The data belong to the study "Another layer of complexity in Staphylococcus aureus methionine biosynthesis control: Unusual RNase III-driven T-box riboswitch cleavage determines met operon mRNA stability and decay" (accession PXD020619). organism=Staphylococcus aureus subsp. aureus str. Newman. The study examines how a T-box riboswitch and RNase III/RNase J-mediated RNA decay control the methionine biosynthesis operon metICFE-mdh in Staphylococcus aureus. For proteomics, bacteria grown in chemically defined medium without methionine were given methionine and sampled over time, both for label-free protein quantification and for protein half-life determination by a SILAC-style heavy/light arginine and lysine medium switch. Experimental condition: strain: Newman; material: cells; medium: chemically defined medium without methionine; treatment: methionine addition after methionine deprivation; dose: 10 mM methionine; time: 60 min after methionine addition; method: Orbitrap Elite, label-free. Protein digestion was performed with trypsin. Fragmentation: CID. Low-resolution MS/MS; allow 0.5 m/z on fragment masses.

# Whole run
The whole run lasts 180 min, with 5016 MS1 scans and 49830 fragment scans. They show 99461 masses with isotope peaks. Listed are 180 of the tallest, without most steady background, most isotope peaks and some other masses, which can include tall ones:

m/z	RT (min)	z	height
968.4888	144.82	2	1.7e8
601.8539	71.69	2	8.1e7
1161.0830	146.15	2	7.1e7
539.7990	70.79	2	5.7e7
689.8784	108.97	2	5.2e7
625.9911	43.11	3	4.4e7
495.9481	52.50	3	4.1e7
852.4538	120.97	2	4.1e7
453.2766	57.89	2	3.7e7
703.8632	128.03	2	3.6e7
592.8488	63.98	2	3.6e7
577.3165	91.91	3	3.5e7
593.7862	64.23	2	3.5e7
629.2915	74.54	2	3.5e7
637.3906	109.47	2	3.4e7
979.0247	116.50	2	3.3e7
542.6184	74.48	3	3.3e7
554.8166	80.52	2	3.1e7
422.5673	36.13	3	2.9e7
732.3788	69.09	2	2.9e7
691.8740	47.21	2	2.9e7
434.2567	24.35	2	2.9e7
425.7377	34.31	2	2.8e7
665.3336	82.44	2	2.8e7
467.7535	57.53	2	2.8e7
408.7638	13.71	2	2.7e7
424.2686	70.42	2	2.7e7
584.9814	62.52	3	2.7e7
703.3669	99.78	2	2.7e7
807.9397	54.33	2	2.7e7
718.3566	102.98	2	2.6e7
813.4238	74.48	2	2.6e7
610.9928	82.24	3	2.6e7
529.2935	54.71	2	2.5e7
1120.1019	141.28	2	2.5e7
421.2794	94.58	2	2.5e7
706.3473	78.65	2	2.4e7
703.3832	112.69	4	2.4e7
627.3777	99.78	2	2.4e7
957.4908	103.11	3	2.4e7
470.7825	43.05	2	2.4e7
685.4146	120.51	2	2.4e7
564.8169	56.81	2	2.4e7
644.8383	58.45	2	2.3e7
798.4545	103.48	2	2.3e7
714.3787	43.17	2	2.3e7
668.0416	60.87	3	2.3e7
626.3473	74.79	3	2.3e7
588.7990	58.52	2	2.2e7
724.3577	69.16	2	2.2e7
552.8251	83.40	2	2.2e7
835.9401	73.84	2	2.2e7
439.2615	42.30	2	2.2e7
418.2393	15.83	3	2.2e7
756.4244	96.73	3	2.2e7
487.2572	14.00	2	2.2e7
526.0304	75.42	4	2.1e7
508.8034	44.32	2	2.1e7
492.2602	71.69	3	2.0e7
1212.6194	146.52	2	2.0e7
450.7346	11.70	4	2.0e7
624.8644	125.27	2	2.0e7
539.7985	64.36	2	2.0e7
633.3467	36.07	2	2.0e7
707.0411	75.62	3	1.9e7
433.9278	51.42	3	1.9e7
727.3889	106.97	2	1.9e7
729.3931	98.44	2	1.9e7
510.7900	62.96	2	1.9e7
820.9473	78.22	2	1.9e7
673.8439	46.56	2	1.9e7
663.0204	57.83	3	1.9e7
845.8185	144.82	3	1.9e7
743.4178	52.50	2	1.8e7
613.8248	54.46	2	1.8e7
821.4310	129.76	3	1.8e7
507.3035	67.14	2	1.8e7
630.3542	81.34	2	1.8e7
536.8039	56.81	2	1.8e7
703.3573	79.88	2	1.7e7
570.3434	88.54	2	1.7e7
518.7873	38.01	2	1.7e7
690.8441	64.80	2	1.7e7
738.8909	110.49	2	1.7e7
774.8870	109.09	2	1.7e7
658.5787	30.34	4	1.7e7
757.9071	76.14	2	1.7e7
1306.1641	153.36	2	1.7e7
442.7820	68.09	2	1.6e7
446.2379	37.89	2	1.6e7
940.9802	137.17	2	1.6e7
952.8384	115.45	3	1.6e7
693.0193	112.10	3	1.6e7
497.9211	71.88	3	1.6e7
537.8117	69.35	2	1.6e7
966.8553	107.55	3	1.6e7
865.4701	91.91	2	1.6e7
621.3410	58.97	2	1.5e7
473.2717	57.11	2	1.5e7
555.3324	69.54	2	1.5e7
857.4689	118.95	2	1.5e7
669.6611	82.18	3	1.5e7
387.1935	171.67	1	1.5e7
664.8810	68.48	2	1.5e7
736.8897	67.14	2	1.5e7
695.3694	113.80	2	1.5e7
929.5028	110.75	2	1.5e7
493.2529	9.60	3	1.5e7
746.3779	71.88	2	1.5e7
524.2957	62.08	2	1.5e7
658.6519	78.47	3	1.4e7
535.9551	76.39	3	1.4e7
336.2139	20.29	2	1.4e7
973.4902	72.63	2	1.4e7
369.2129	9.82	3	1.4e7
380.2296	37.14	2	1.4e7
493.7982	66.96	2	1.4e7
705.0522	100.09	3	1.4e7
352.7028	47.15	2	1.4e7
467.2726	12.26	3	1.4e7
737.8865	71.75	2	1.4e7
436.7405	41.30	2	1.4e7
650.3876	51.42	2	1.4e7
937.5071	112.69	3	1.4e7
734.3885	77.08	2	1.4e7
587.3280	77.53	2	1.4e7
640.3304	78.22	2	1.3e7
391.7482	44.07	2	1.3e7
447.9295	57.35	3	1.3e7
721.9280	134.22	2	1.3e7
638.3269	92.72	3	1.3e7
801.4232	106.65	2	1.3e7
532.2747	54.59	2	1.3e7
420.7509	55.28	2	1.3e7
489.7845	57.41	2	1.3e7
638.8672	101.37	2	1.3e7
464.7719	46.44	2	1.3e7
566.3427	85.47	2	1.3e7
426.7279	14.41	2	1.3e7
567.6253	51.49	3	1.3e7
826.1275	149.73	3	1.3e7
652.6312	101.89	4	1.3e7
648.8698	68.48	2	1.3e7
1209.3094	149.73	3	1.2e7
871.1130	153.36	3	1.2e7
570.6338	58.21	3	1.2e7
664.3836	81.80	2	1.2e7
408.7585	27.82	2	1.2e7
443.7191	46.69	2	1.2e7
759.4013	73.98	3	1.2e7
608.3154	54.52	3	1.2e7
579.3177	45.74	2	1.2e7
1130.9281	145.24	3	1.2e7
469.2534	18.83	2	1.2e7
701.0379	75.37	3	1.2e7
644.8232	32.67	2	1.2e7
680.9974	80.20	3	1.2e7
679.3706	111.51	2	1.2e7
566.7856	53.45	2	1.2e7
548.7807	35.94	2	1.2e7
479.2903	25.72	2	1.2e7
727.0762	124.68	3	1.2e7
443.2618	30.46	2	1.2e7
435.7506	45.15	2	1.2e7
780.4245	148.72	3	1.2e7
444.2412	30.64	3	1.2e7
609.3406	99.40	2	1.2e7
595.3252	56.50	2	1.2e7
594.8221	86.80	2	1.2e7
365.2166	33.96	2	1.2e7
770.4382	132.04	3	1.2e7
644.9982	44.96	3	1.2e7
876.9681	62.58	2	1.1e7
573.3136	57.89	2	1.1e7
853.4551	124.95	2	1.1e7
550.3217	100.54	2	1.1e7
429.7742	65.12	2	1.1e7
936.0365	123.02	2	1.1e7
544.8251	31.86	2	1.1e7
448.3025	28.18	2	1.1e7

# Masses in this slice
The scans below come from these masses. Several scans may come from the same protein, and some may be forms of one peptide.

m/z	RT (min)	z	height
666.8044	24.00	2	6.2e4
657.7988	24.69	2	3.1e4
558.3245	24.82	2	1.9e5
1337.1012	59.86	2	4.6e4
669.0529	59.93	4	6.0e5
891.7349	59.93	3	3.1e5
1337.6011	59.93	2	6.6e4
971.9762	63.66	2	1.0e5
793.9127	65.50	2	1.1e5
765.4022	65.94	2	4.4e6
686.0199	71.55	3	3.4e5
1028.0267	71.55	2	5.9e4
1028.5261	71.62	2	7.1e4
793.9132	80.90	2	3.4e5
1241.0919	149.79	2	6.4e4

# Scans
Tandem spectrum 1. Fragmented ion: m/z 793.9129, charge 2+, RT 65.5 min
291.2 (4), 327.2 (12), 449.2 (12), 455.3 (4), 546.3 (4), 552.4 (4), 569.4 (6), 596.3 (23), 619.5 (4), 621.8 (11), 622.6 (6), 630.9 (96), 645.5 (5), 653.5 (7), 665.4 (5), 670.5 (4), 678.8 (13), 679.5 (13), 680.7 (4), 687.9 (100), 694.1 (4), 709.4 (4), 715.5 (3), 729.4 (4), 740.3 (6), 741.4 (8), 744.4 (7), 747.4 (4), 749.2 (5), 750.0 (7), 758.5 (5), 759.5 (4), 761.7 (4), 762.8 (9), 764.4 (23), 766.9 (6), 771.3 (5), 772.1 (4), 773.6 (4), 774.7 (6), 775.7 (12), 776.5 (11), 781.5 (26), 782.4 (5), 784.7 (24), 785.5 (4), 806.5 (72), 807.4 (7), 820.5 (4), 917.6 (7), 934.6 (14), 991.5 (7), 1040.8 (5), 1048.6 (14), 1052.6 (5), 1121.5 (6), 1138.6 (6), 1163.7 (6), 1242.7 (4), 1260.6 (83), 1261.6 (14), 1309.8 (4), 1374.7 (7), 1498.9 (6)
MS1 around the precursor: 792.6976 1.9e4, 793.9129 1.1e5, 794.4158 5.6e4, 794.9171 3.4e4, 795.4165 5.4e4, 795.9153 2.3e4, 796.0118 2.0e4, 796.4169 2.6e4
What each peak is: none
Putative peptide: unidentified

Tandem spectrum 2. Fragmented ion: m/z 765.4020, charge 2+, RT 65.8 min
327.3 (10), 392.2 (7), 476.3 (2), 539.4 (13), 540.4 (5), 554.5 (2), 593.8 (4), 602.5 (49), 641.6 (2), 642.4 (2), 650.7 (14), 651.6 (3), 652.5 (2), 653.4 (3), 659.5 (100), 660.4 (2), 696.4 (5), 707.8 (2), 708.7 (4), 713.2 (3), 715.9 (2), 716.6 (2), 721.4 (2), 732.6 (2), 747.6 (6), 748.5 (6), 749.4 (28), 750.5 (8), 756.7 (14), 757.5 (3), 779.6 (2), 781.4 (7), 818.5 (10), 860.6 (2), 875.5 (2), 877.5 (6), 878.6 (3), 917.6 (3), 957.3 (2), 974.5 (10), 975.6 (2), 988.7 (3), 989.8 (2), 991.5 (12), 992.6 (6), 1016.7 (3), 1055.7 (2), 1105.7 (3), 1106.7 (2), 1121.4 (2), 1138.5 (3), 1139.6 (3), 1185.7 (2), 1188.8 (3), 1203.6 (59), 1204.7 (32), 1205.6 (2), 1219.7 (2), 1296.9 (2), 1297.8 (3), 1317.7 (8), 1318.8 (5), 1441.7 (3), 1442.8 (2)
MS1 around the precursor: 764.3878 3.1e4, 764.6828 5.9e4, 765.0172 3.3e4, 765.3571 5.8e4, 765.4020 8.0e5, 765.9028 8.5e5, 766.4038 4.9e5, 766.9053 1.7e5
What each peak is: 659.5 = y12²⁺ | 1203.6 = y11 | 602.5 = y11²⁺ | 1204.7 = y11 13C | 749.4 = y7 | 756.7 = precursor-H2O²⁺ | 539.4 = y5 or b5 | 991.5 = y9 or b9 | 327.3 = b3 | 974.5 = b9-NH3 or y9-NH3 | 1317.7 = y12 | 750.5 = y7 13C | 392.2 = y4 | 781.4 = b7 | 877.5 = y8 | 1318.8 = y12 13C | 653.4 = b6 | 1185.7 = y11-H2O | 715.9 = y13²⁺
Putative peptide: VLNPDNQPIFGTSK 99%

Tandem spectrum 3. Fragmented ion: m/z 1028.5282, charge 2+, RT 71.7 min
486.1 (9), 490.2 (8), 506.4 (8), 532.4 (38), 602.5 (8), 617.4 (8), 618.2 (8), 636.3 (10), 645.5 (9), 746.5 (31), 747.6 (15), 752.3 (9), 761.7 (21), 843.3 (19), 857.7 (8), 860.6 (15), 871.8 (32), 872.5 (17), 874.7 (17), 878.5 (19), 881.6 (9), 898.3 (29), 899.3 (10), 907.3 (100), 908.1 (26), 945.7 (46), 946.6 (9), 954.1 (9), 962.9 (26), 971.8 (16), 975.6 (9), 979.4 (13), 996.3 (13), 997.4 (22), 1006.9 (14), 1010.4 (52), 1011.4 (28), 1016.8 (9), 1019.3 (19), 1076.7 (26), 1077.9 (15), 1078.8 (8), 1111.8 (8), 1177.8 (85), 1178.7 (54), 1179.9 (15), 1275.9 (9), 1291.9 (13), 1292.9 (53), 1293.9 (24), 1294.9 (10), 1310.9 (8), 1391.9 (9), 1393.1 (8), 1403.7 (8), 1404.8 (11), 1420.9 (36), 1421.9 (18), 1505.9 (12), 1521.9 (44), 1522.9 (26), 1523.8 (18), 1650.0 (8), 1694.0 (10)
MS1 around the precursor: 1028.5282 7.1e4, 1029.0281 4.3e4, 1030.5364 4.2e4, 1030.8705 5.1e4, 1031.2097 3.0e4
What each peak is: 907.3 = y17²⁺ | 1177.8 = y11 | 1178.7 = y11 13C | 1292.9 = y12 | 945.7 = y9 | 1521.9 = y14 | 532.4 = y5 | 1420.9 = y13 | 871.8 = y16²⁺ | 746.5 = b7-NH3 or y7 | 1522.9 = y14 13C | 1076.7 = y10 | 1293.9 = y12 13C | 761.7 = y14²⁺ | 1019.3 = precursor-H2O²⁺ | 843.3 = y15²⁺ | 878.5 = b8 | 1421.9 = y13 13C | 874.7 = y8 | 971.8 = y18²⁺ | 860.6 = b8-H2O | 1077.9 = y10 13C | 1505.9 = b14-H2O | 1694.0 = b16 | 946.6 = y9 13C | 645.5 = y6 | 617.4 = b6-H2O | 506.4 = a5 | 857.7 = y8-NH3 | 1403.7 = y13-NH3
Putative peptide: IEAGYTQDTMAQTIGLSKK via the M+1 peak 99%

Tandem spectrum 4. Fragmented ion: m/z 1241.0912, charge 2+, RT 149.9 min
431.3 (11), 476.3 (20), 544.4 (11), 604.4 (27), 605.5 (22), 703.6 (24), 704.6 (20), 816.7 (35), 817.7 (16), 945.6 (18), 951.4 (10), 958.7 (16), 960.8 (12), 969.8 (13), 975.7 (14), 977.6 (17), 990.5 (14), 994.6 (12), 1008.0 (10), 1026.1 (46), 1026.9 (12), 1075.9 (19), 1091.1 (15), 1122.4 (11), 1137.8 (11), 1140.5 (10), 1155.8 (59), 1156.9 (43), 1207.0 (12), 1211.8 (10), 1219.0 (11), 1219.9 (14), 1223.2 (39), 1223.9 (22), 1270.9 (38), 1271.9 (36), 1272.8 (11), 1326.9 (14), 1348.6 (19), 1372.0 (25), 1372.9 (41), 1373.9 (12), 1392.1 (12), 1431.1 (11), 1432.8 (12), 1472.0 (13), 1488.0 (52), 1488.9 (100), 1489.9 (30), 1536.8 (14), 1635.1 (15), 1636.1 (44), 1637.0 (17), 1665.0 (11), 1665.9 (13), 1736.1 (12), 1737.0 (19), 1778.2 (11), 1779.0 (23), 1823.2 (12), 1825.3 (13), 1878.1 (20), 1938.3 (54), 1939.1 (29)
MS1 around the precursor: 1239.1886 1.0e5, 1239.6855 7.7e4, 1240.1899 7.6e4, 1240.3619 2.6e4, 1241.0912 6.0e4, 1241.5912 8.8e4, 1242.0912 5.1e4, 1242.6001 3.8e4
What each peak is: 1155.8 = y10 | 1938.3 = y17 | 1488.0 = y13 | 1026.1 = y18²⁺ | 1156.9 = y10 13C | 1270.9 = y11 | 1271.9 = y11 13C | 816.7 = y7 | 1939.1 = y17 13C | 604.4 = y5 | 703.6 = y6 | 1779.0 = b16 | 1878.1 = b17 | 476.3 = y4 | 1075.9 = y19²⁺ | 945.6 = y8 | 977.6 = b9-NH3 | 817.7 = y7 13C | 1635.1 = y14 | 1326.9 = b12 | 1536.8 = b14 | 1665.9 = b15 | 969.8 = y17²⁺ | 1736.1 = y15 | 994.6 = b9 | 1823.2 = y16 | 544.4 = b5 | 1137.8 = y10-H2O | 1431.1 = y12 | 431.3 = b4 | 1140.5 = y20²⁺ | 1211.8 = b11
Putative peptide: DSEVLN[Deamidated]STFGC[Carbamidomethyl]DPLEIVQTISR 95%

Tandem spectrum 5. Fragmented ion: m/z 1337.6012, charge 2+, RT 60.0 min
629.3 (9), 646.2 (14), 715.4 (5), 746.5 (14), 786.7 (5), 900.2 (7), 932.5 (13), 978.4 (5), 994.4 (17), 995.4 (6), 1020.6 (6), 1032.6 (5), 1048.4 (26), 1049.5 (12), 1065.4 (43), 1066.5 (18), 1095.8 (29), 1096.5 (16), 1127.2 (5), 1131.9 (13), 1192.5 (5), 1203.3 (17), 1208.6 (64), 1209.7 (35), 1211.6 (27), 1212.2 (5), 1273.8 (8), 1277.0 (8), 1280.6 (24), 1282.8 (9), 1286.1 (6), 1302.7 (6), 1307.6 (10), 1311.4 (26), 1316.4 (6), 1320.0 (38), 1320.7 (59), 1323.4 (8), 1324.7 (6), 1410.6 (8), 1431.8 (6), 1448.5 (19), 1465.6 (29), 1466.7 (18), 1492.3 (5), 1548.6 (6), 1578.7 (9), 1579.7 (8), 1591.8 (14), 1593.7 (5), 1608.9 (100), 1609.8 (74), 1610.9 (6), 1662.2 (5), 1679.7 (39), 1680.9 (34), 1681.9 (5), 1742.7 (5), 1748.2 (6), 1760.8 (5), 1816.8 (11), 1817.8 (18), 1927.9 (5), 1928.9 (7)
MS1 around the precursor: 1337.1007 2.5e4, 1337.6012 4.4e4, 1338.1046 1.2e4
What each peak is: 1608.9 = y13 | 1609.8 = y13 13C | 1208.6 = y9 | 1679.7 = y14 | 1209.7 = y9 13C | 1680.9 = y14 13C | 1095.8 = y8 | 1048.4 = b9-H2O | 1280.6 = y21²⁺ | 1066.5 = b9 | 1466.7 = b13 | 1203.3 = y20-H2O²⁺ | 1591.8 = y13-NH3 | 646.2 = b5 | 746.5 = y6 | 932.5 = y7 | 629.3 = b5-NH3 | 1579.7 = b14 | 1410.6 = y11 | 1928.9 = b16 | 900.2 = y15-H2O²⁺ | 995.4 = b8 | 715.4 = a6 | 978.4 = b8-NH3 | 1742.7 = b15 | 1212.2 = y20²⁺
Putative peptide: NHC[Carbamidomethyl]AYPN[Deamidated]HAPTSDIYWNNIETR 55%; NHC[Carbamidomethyl]AYPNHAPTSDIYWNNIETR via the M+1 peak 30%
The extra dalton could be deamidation or an isotope peak.

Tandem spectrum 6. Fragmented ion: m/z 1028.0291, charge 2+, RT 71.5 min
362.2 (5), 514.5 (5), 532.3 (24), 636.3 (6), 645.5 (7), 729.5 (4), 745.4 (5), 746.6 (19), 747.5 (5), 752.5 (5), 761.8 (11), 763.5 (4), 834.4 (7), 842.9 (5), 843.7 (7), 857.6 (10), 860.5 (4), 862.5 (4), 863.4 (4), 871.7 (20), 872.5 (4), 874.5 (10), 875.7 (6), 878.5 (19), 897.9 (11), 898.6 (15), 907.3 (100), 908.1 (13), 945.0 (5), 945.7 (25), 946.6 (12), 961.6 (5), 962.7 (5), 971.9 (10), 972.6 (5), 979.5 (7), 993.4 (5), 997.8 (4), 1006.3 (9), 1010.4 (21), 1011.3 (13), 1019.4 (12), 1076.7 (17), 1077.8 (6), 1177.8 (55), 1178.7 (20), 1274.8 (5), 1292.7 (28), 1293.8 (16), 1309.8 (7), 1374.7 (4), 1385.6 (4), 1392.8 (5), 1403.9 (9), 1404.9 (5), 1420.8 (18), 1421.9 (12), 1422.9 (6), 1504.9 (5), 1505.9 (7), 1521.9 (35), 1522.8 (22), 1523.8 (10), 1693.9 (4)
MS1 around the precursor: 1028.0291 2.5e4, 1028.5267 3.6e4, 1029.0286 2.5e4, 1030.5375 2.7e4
What each peak is: 907.3 = y17²⁺ | 1177.8 = y11 | 1521.9 = y14 | 1292.7 = y12 | 945.7 = y9 | 532.3 = y5 | 1522.8 = y14 13C | 1178.7 = y11 13C | 871.7 = y16²⁺ | 878.5 = b8 | 746.6 = y7 | 1420.8 = y13 | 1076.7 = y10 | 1293.8 = y12 13C | 1421.9 = y13 13C | 946.6 = y9 13C | 761.8 = y14²⁺ | 857.6 = y8-NH3 | 1523.8 = b14 | 971.9 = y18²⁺ | 874.5 = y8 | 1309.8 = b12 | 645.5 = y6 | 1505.9 = b14-H2O | 979.5 = b9 | 1077.8 = y10 13C | 875.7 = y8 13C | 961.6 = b9-H2O | 752.5 = y14-H2O²⁺ | 1504.9 = y14-NH3 | 362.2 = y3 | 747.5 = y7 13C | 1274.8 = y12-H2O | 1392.8 = b13-H2O | 842.9 = y15²⁺ | 745.4 = b7-H2O | 514.5 = y5-H2O | 729.5 = y7-NH3 | 860.5 = b8-H2O | 1693.9 = b16 | 862.5 = y16-H2O²⁺ | 763.5 = b7
Putative peptide: IEAGYTQDTMAQTIGLSKK 99%

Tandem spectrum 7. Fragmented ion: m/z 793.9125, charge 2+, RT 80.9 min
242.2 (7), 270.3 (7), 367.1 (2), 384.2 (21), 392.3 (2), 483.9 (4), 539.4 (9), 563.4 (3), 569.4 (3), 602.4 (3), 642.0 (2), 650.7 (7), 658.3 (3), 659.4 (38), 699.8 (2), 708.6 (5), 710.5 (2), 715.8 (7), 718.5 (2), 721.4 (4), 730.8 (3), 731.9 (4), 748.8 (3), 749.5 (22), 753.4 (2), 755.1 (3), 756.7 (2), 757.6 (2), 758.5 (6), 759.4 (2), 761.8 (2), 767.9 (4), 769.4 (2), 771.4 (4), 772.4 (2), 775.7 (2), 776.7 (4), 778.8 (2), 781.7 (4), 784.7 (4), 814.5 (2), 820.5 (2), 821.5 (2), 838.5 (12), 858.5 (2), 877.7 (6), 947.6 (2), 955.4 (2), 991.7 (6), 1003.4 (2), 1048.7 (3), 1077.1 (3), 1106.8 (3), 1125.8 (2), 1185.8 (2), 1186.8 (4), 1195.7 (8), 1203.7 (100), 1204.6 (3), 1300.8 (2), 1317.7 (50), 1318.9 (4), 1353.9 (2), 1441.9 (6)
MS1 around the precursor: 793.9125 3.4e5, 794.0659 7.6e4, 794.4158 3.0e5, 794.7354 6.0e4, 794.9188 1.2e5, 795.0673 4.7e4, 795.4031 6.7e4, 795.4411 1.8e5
Against scan 2, the neutral mass is about 57.02 Da heavier. The peaks in common include scan 2's y4, y7, y8, y11, y11²⁺, y12 and y12²⁺. Shifted by that mass: scan 2's b3 to 384.2, b6 to 710.5, b7 to 838.5.
What each peak is: 1203.7 = y11 | 1317.7 = y12 | 659.4 = y12²⁺ | 749.5 = y7 | 384.2 = b3 | 838.5 = b7 | 539.4 = y5 | 1195.7 = b10 | 270.3 = b2 | 242.2 = a2 | 877.7 = y8 | 991.7 = y9 | 1318.9 = y12 13C | 1204.6 = y11 13C | 1106.8 = y10 | 1048.7 = b9 | 602.4 = y11²⁺ | 392.3 = y4 | 1300.8 = y12-NH3 | 820.5 = b7-H2O | 710.5 = b6 | 1353.9 = b12
Putative peptide: [Carbamidomethyl]-VLNPDNQPIFGTSK 65%

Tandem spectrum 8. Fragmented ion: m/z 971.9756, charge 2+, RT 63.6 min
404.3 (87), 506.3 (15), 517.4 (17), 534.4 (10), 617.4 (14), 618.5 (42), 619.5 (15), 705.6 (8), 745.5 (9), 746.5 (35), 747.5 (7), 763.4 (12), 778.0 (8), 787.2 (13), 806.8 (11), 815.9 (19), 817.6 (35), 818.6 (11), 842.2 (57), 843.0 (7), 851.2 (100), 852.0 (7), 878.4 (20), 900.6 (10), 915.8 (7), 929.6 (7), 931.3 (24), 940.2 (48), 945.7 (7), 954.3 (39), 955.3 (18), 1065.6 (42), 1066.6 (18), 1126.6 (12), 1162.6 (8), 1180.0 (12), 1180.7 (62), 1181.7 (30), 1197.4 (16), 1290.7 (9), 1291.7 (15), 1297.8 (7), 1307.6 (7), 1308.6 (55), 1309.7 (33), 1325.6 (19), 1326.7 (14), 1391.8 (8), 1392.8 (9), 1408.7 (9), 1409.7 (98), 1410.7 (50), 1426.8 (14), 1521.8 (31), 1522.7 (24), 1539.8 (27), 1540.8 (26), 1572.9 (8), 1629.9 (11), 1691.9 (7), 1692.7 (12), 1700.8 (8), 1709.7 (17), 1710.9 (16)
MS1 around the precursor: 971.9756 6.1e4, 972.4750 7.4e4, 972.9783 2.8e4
Compared with scan 6, the neutral mass is about 112.11 Da lighter. The peaks in common include scan 6's b7 and b8. Shifted by that mass, divided by the ion's charge: scan 6's y11 to 1065.6 (y10 here), y12 to 1180.7 (y11 here), y13 to 1308.6 (y12 here), y14 to 1409.7 (y13 here), y14²⁺ to 705.6 (y13²⁺ here).
What each peak is: 851.2 = y16²⁺ | 1409.7 = y13 | 404.3 = y4 | 1180.7 = y11 | 842.2 = y16-H2O²⁺ | 1308.6 = y12 | 1410.7 = y13 13C | 1065.6 = y10 | 618.5 = y6 | 817.6 = y8 | 746.5 = y7 | 1309.7 = y12 13C | 1521.8 = b14-H2O | 1181.7 = y11 13C | 1539.8 = b14 | 1540.8 = b14 13C | 878.4 = b8 | 1325.6 = b12 | 1066.6 = y10 13C | 1709.7 = b16 | 517.4 = y5 | 1710.9 = b16 13C | 1291.7 = y12-NH3 | 619.5 = y6 13C | 506.3 = a5 | 617.4 = b6-H2O | 1326.7 = b12 13C | 1426.8 = b13 | 787.2 = y14²⁺ | 1126.6 = b10 | 763.4 = b7 | 1692.7 = b16-NH3 | 818.6 = y8 13C | 1629.9 = y15 | 534.4 = b5 | 1392.8 = y13-NH3 | 1408.7 = b13-H2O | 1290.7 = y12-H2O | 745.5 = b7-H2O | 705.6 = y13²⁺ | 1572.9 = y14 | 1162.6 = y11-H2O | 1391.8 = y13-H2O | 1700.8 = y16 | 778.0 = y14-H2O²⁺ | 1691.9 = b16-H2O | 1307.6 = b12-H2O | 747.5 = y7 13C | 1297.8 = a12 | 915.8 = y17²⁺
Putative peptide: IEAGYTQDTM[Oxidation]AQTIGLSK 99%

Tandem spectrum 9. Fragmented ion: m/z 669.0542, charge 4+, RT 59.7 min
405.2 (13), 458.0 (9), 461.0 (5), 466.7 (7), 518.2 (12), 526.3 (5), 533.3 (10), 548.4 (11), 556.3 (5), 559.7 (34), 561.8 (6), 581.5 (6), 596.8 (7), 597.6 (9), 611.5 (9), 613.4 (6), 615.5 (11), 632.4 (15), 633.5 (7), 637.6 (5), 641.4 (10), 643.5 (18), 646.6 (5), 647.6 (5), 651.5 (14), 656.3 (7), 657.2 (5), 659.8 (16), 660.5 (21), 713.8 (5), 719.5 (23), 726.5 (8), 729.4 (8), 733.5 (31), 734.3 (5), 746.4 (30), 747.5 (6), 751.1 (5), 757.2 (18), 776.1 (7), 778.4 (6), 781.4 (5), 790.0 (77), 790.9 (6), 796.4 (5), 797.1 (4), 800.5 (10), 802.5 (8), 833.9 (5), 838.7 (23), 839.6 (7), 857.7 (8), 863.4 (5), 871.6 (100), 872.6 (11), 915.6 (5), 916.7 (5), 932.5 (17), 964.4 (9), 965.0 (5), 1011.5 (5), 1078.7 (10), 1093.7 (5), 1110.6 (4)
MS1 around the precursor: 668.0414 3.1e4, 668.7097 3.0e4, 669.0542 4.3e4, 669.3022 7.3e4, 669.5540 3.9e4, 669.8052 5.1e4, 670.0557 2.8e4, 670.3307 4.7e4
What each peak is: 871.6 = b15²⁺ | 790.0 = b14²⁺ | 733.5 = b13²⁺ | 746.4 = y6 | 719.5 = b18³⁺ | 757.2 = b19³⁺ | 643.5 = b16³⁺ | 932.5 = y7 | 632.4 = y5 | 405.2 = y3 | 518.2 = y4 | 548.4 = y8²⁺ | 1078.7 = b18²⁺ | 533.3 = b9²⁺ | 964.4 = b16²⁺ | 729.4 = y6-NH3 | 633.5 = y5 13C | 747.5 = y6 13C
Putative peptide: NHC[Carbamidomethyl]AYPNHAPTSDIYWNNIETR 99%

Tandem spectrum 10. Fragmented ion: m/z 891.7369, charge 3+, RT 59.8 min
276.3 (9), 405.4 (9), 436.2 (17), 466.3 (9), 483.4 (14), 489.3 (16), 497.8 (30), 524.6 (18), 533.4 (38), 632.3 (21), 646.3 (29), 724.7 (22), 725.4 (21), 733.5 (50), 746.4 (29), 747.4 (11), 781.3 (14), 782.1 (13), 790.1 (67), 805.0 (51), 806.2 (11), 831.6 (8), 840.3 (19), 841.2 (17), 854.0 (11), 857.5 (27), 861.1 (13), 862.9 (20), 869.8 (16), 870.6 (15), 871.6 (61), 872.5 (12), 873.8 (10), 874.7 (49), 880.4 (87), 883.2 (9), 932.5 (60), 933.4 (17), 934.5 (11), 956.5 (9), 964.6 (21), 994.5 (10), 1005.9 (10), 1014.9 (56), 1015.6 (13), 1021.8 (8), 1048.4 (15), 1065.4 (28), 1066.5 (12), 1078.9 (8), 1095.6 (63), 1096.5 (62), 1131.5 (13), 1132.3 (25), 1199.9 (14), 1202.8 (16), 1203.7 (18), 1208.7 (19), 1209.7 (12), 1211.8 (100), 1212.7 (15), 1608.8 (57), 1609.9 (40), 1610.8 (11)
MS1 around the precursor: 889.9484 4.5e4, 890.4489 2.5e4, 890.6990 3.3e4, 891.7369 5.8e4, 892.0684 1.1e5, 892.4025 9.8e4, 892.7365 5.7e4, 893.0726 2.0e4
Same neutral mass as scan 9, at another charge and at about the same time. Recurring here: scan 9's b13²⁺, b14²⁺, b15²⁺, b16²⁺, b18²⁺, y5, y6 and y7.
What each peak is: 1211.8 = y20²⁺ | 790.1 = b14²⁺ | 1095.6 = y8 | 871.6 = b15²⁺ | 932.5 = y7 | 1608.8 = y13 | 1014.9 = y17²⁺ | 805.0 = y13²⁺ | 733.5 = b13²⁺ | 1609.9 = y13 13C | 533.4 = b9²⁺ | 497.8 = b8²⁺ | 746.4 = y6 | 646.3 = b5 | 1065.4 = b9 | 632.3 = y5 | 964.6 = b16²⁺ | 1208.7 = y9 | 840.3 = b7-NH3 or y14²⁺ | 933.4 = y7 13C | 1048.4 = b9-NH3 | 1199.9 = b20²⁺ | 1131.5 = y19²⁺ | 1066.5 = b9 13C | 1209.7 = y9 13C | 747.4 = y6 13C | 854.0 = y21³⁺ | 994.5 = b8 | 276.3 = y2 | 1078.9 = b18²⁺ | 1021.8 = b17²⁺ | 831.6 = y14-H2O²⁺
Putative peptide: NHC[Carbamidomethyl]AYPNHAPTSDIYWNNIETR 99%

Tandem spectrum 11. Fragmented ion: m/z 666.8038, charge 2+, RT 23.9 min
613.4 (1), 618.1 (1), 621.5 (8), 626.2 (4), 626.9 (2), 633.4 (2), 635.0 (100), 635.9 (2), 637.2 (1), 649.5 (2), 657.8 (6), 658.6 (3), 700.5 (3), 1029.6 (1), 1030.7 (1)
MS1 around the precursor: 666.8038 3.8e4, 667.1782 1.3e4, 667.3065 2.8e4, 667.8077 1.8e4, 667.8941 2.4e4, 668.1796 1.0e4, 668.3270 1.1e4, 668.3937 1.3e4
What each peak is: 657.8 = precursor-H2O²⁺ | 700.5 = y5 | 633.4 = b5
Putative peptide: M[Oxidation]REAETYFNR 60%

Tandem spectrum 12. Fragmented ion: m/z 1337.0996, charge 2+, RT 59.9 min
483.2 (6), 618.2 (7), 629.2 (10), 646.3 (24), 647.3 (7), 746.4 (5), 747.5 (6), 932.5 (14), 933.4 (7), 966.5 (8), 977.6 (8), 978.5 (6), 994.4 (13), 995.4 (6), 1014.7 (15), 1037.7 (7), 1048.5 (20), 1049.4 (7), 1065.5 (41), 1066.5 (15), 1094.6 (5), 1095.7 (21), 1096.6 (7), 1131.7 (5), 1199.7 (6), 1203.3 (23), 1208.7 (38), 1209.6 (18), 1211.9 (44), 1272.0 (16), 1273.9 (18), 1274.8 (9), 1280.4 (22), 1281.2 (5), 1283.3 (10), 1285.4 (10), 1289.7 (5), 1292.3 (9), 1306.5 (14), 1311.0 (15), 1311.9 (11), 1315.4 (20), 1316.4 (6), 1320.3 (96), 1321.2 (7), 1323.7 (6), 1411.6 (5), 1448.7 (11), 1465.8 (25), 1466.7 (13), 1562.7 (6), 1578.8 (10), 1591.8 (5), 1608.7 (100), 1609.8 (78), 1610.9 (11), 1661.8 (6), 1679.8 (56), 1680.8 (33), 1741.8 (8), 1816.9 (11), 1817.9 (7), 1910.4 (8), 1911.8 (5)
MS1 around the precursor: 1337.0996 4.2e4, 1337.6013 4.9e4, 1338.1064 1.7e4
Same neutral mass as scan 10, in a different charge state and at about the same time. The peaks in common include scan 10's b20²⁺, y6, y7, y9, y13, y17²⁺, y19²⁺ and y20²⁺.
What each peak is: 1608.7 = y13 | 1609.8 = y13 13C | 1679.8 = y14 | 1211.9 = y20²⁺ | 1065.5 = b9 | 1208.7 = y9 | 1680.8 = y14 13C | 1465.8 = b13 | 646.3 = b5 | 1280.4 = y21²⁺ | 1048.5 = b9-NH3 | 1209.6 = y9 13C | 1066.5 = b9 13C | 1014.7 = y17²⁺ | 932.5 = y7 | 994.4 = b8 | 1466.7 = b13 13C | 1816.9 = y15 | 629.2 = b5-NH3 | 1578.8 = b14 | 966.5 = a8 | 1741.8 = b15 | 618.2 = a5 | 1049.4 = b9-NH3 13C | 933.4 = y7 13C | 1817.9 = y15 13C | 647.3 = b5 13C | 747.5 = y12-H2O²⁺ | 1199.7 = b20²⁺ | 995.4 = b8 13C | 1323.7 = y10 | 1661.8 = y14-H2O | 483.2 = b4 | 1591.8 = y13-NH3 | 746.4 = y6 | 1131.7 = y19²⁺
Putative peptide: NHC[Carbamidomethyl]AYPNHAPTSDIYWNNIETR 99%

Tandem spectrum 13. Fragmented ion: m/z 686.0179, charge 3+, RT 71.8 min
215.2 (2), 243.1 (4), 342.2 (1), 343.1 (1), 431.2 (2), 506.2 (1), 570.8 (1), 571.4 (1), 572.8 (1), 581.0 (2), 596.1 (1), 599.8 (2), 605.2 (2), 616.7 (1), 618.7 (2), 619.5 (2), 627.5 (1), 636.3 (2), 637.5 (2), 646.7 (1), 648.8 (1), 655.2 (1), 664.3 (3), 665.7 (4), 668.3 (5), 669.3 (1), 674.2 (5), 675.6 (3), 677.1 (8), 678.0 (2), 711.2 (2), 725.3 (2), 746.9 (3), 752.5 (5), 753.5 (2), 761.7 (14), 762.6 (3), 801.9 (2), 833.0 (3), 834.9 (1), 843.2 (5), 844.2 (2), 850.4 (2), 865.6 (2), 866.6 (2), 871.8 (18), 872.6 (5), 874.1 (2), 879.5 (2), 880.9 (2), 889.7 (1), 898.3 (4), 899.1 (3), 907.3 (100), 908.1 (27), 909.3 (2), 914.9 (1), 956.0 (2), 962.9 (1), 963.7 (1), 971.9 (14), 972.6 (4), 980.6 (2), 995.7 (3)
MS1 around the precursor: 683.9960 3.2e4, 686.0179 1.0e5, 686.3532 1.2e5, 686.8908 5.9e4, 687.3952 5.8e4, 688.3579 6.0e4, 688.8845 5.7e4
What each peak is: 907.3 = y17²⁺ | 871.8 = y16²⁺ | 971.9 = y18²⁺ | 761.7 = y14²⁺ | 752.5 = y14-H2O²⁺ | 843.2 = y15²⁺ | 243.1 = b2
Putative peptide: IEAGYTQDTMAQTIGLSKK via the M+1 peak 45%; IEAGYTQ[Deamidated]DTMAQTIGLSKK 35%
The extra dalton could be deamidation or an isotope peak.

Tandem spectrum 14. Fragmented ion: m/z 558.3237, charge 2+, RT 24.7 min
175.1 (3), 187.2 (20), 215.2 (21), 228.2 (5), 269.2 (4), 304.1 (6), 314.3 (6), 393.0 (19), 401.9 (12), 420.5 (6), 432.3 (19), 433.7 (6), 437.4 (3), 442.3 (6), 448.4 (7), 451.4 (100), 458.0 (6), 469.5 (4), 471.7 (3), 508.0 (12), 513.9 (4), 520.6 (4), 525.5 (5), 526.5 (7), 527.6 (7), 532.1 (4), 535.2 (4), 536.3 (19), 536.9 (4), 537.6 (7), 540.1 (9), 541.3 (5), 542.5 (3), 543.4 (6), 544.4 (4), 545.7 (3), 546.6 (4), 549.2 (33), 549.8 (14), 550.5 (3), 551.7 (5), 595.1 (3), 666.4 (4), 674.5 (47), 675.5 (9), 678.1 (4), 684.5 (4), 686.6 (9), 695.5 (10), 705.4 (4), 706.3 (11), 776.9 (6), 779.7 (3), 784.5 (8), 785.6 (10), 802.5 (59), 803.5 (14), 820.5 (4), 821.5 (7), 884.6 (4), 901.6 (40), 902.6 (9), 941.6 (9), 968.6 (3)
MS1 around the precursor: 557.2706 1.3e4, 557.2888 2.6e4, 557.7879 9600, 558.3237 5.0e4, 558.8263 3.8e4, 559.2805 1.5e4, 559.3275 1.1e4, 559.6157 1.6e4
What each peak is: 451.4 = y7²⁺ | 802.5 = y6 | 674.5 = y5 | 901.6 = y7 | 549.2 = precursor-H2O²⁺ | 215.2 = b2 | 187.2 = a2 | 432.3 = y3 | 393.0 = y6-H2O²⁺ | 803.5 = y6 13C | 401.9 = y6²⁺ | 508.0 = y8²⁺ | 675.5 = y5 13C | 902.6 = y7 13C | 941.6 = b8 | 543.4 = y4-H2O | 442.3 = b4 | 304.1 = y2 | 314.3 = b3 | 684.5 = b6 | 666.4 = b6-H2O | 884.6 = y7-NH3 | 175.1 = y1
Putative peptide: TLVQIEKER 99%

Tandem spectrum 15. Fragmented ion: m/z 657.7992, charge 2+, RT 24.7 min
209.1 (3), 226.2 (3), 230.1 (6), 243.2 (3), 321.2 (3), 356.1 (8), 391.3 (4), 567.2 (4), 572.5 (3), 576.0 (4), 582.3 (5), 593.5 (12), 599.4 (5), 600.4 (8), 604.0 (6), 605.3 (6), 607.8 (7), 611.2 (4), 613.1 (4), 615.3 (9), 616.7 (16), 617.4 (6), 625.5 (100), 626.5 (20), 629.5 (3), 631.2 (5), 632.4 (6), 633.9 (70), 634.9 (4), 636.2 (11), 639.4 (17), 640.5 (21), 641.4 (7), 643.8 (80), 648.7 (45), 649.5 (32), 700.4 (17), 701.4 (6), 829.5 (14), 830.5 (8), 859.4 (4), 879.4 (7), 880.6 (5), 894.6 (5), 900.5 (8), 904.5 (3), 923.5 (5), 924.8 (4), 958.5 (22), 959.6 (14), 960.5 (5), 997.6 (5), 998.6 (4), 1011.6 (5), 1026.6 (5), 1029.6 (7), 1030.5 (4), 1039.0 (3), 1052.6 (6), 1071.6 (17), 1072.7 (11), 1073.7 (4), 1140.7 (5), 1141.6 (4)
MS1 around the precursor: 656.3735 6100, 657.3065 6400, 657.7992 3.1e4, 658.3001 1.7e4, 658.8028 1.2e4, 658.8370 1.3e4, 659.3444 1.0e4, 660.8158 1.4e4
What each peak is: 648.7 = precursor-H2O²⁺ | 700.4 = y5 | 829.5 = y6 | 615.3 = b5 | 830.5 = y6 13C | 900.5 = y7 | 879.4 = b7 | 701.4 = y5 13C | 582.3 = y4-NH3 | 599.4 = y4 | 1026.6 = b8 | 1011.6 = y8
Putative peptide: M[Oxidation]RE[Dehydrated]AETYFNR 70%

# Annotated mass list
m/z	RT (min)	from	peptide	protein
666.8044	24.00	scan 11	M[Oxidation]REAETYFNR (uncertain)	Uncharacterized protein (A0A0H3KDJ8), if the peptide is right
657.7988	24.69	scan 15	M[Oxidation]RE[Dehydrated]AETYFNR (uncertain)	Uncharacterized protein (A0A0H3KDJ8), if the peptide is right
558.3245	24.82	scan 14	TLVQIEKER	Uncharacterized protein (A0A0H3KDJ8)
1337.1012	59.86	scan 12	NHC[Carbamidomethyl]AYPNHAPTSDIYWNNIETR	Uncharacterized protein (A0A0H3KDJ8)
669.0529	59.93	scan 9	NHC[Carbamidomethyl]AYPNHAPTSDIYWNNIETR	Uncharacterized protein (A0A0H3KDJ8)
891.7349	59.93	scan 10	NHC[Carbamidomethyl]AYPNHAPTSDIYWNNIETR	Uncharacterized protein (A0A0H3KDJ8)
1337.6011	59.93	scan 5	NHC[Carbamidomethyl]AYPN[Deamidated]HAPTSDIYWNNIETR (uncertain)	Uncharacterized protein (A0A0H3KDJ8)
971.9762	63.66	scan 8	IEAGYTQDTM[Oxidation]AQTIGLSK	Uncharacterized protein (A0A0H3KDJ8)
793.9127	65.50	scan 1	unlabelled	-
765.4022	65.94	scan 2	VLNPDNQPIFGTSK	Uncharacterized protein (A0A0H3KDJ8)
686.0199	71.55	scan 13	IEAGYTQDTMAQTIGLSKK via the M+1 peak (only a guess)	Uncharacterized protein (A0A0H3KDJ8), if the peptide is right
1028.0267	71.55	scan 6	IEAGYTQDTMAQTIGLSKK	Uncharacterized protein (A0A0H3KDJ8)
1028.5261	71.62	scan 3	IEAGYTQDTMAQTIGLSKK via the M+1 peak	Uncharacterized protein (A0A0H3KDJ8)
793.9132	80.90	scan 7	[Carbamidomethyl]-VLNPDNQPIFGTSK (uncertain)	Uncharacterized protein (A0A0H3KDJ8), if the peptide is right
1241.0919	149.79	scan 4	DSEVLN[Deamidated]STFGC[Carbamidomethyl]DPLEIVQTISR	Uncharacterized protein (A0A0H3KDJ8)

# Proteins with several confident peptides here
- Scans 2, 3, 4, 5, 6, 8, 9, 10, 12 and 14: 6 peptides of Uncharacterized protein (NWMN_1739, A0A0H3KDJ8). These scans cover residues 19-46, 63-106 and 122-135 of its 154 residues. Scans 7, 11, 13 and 15 may belong here too.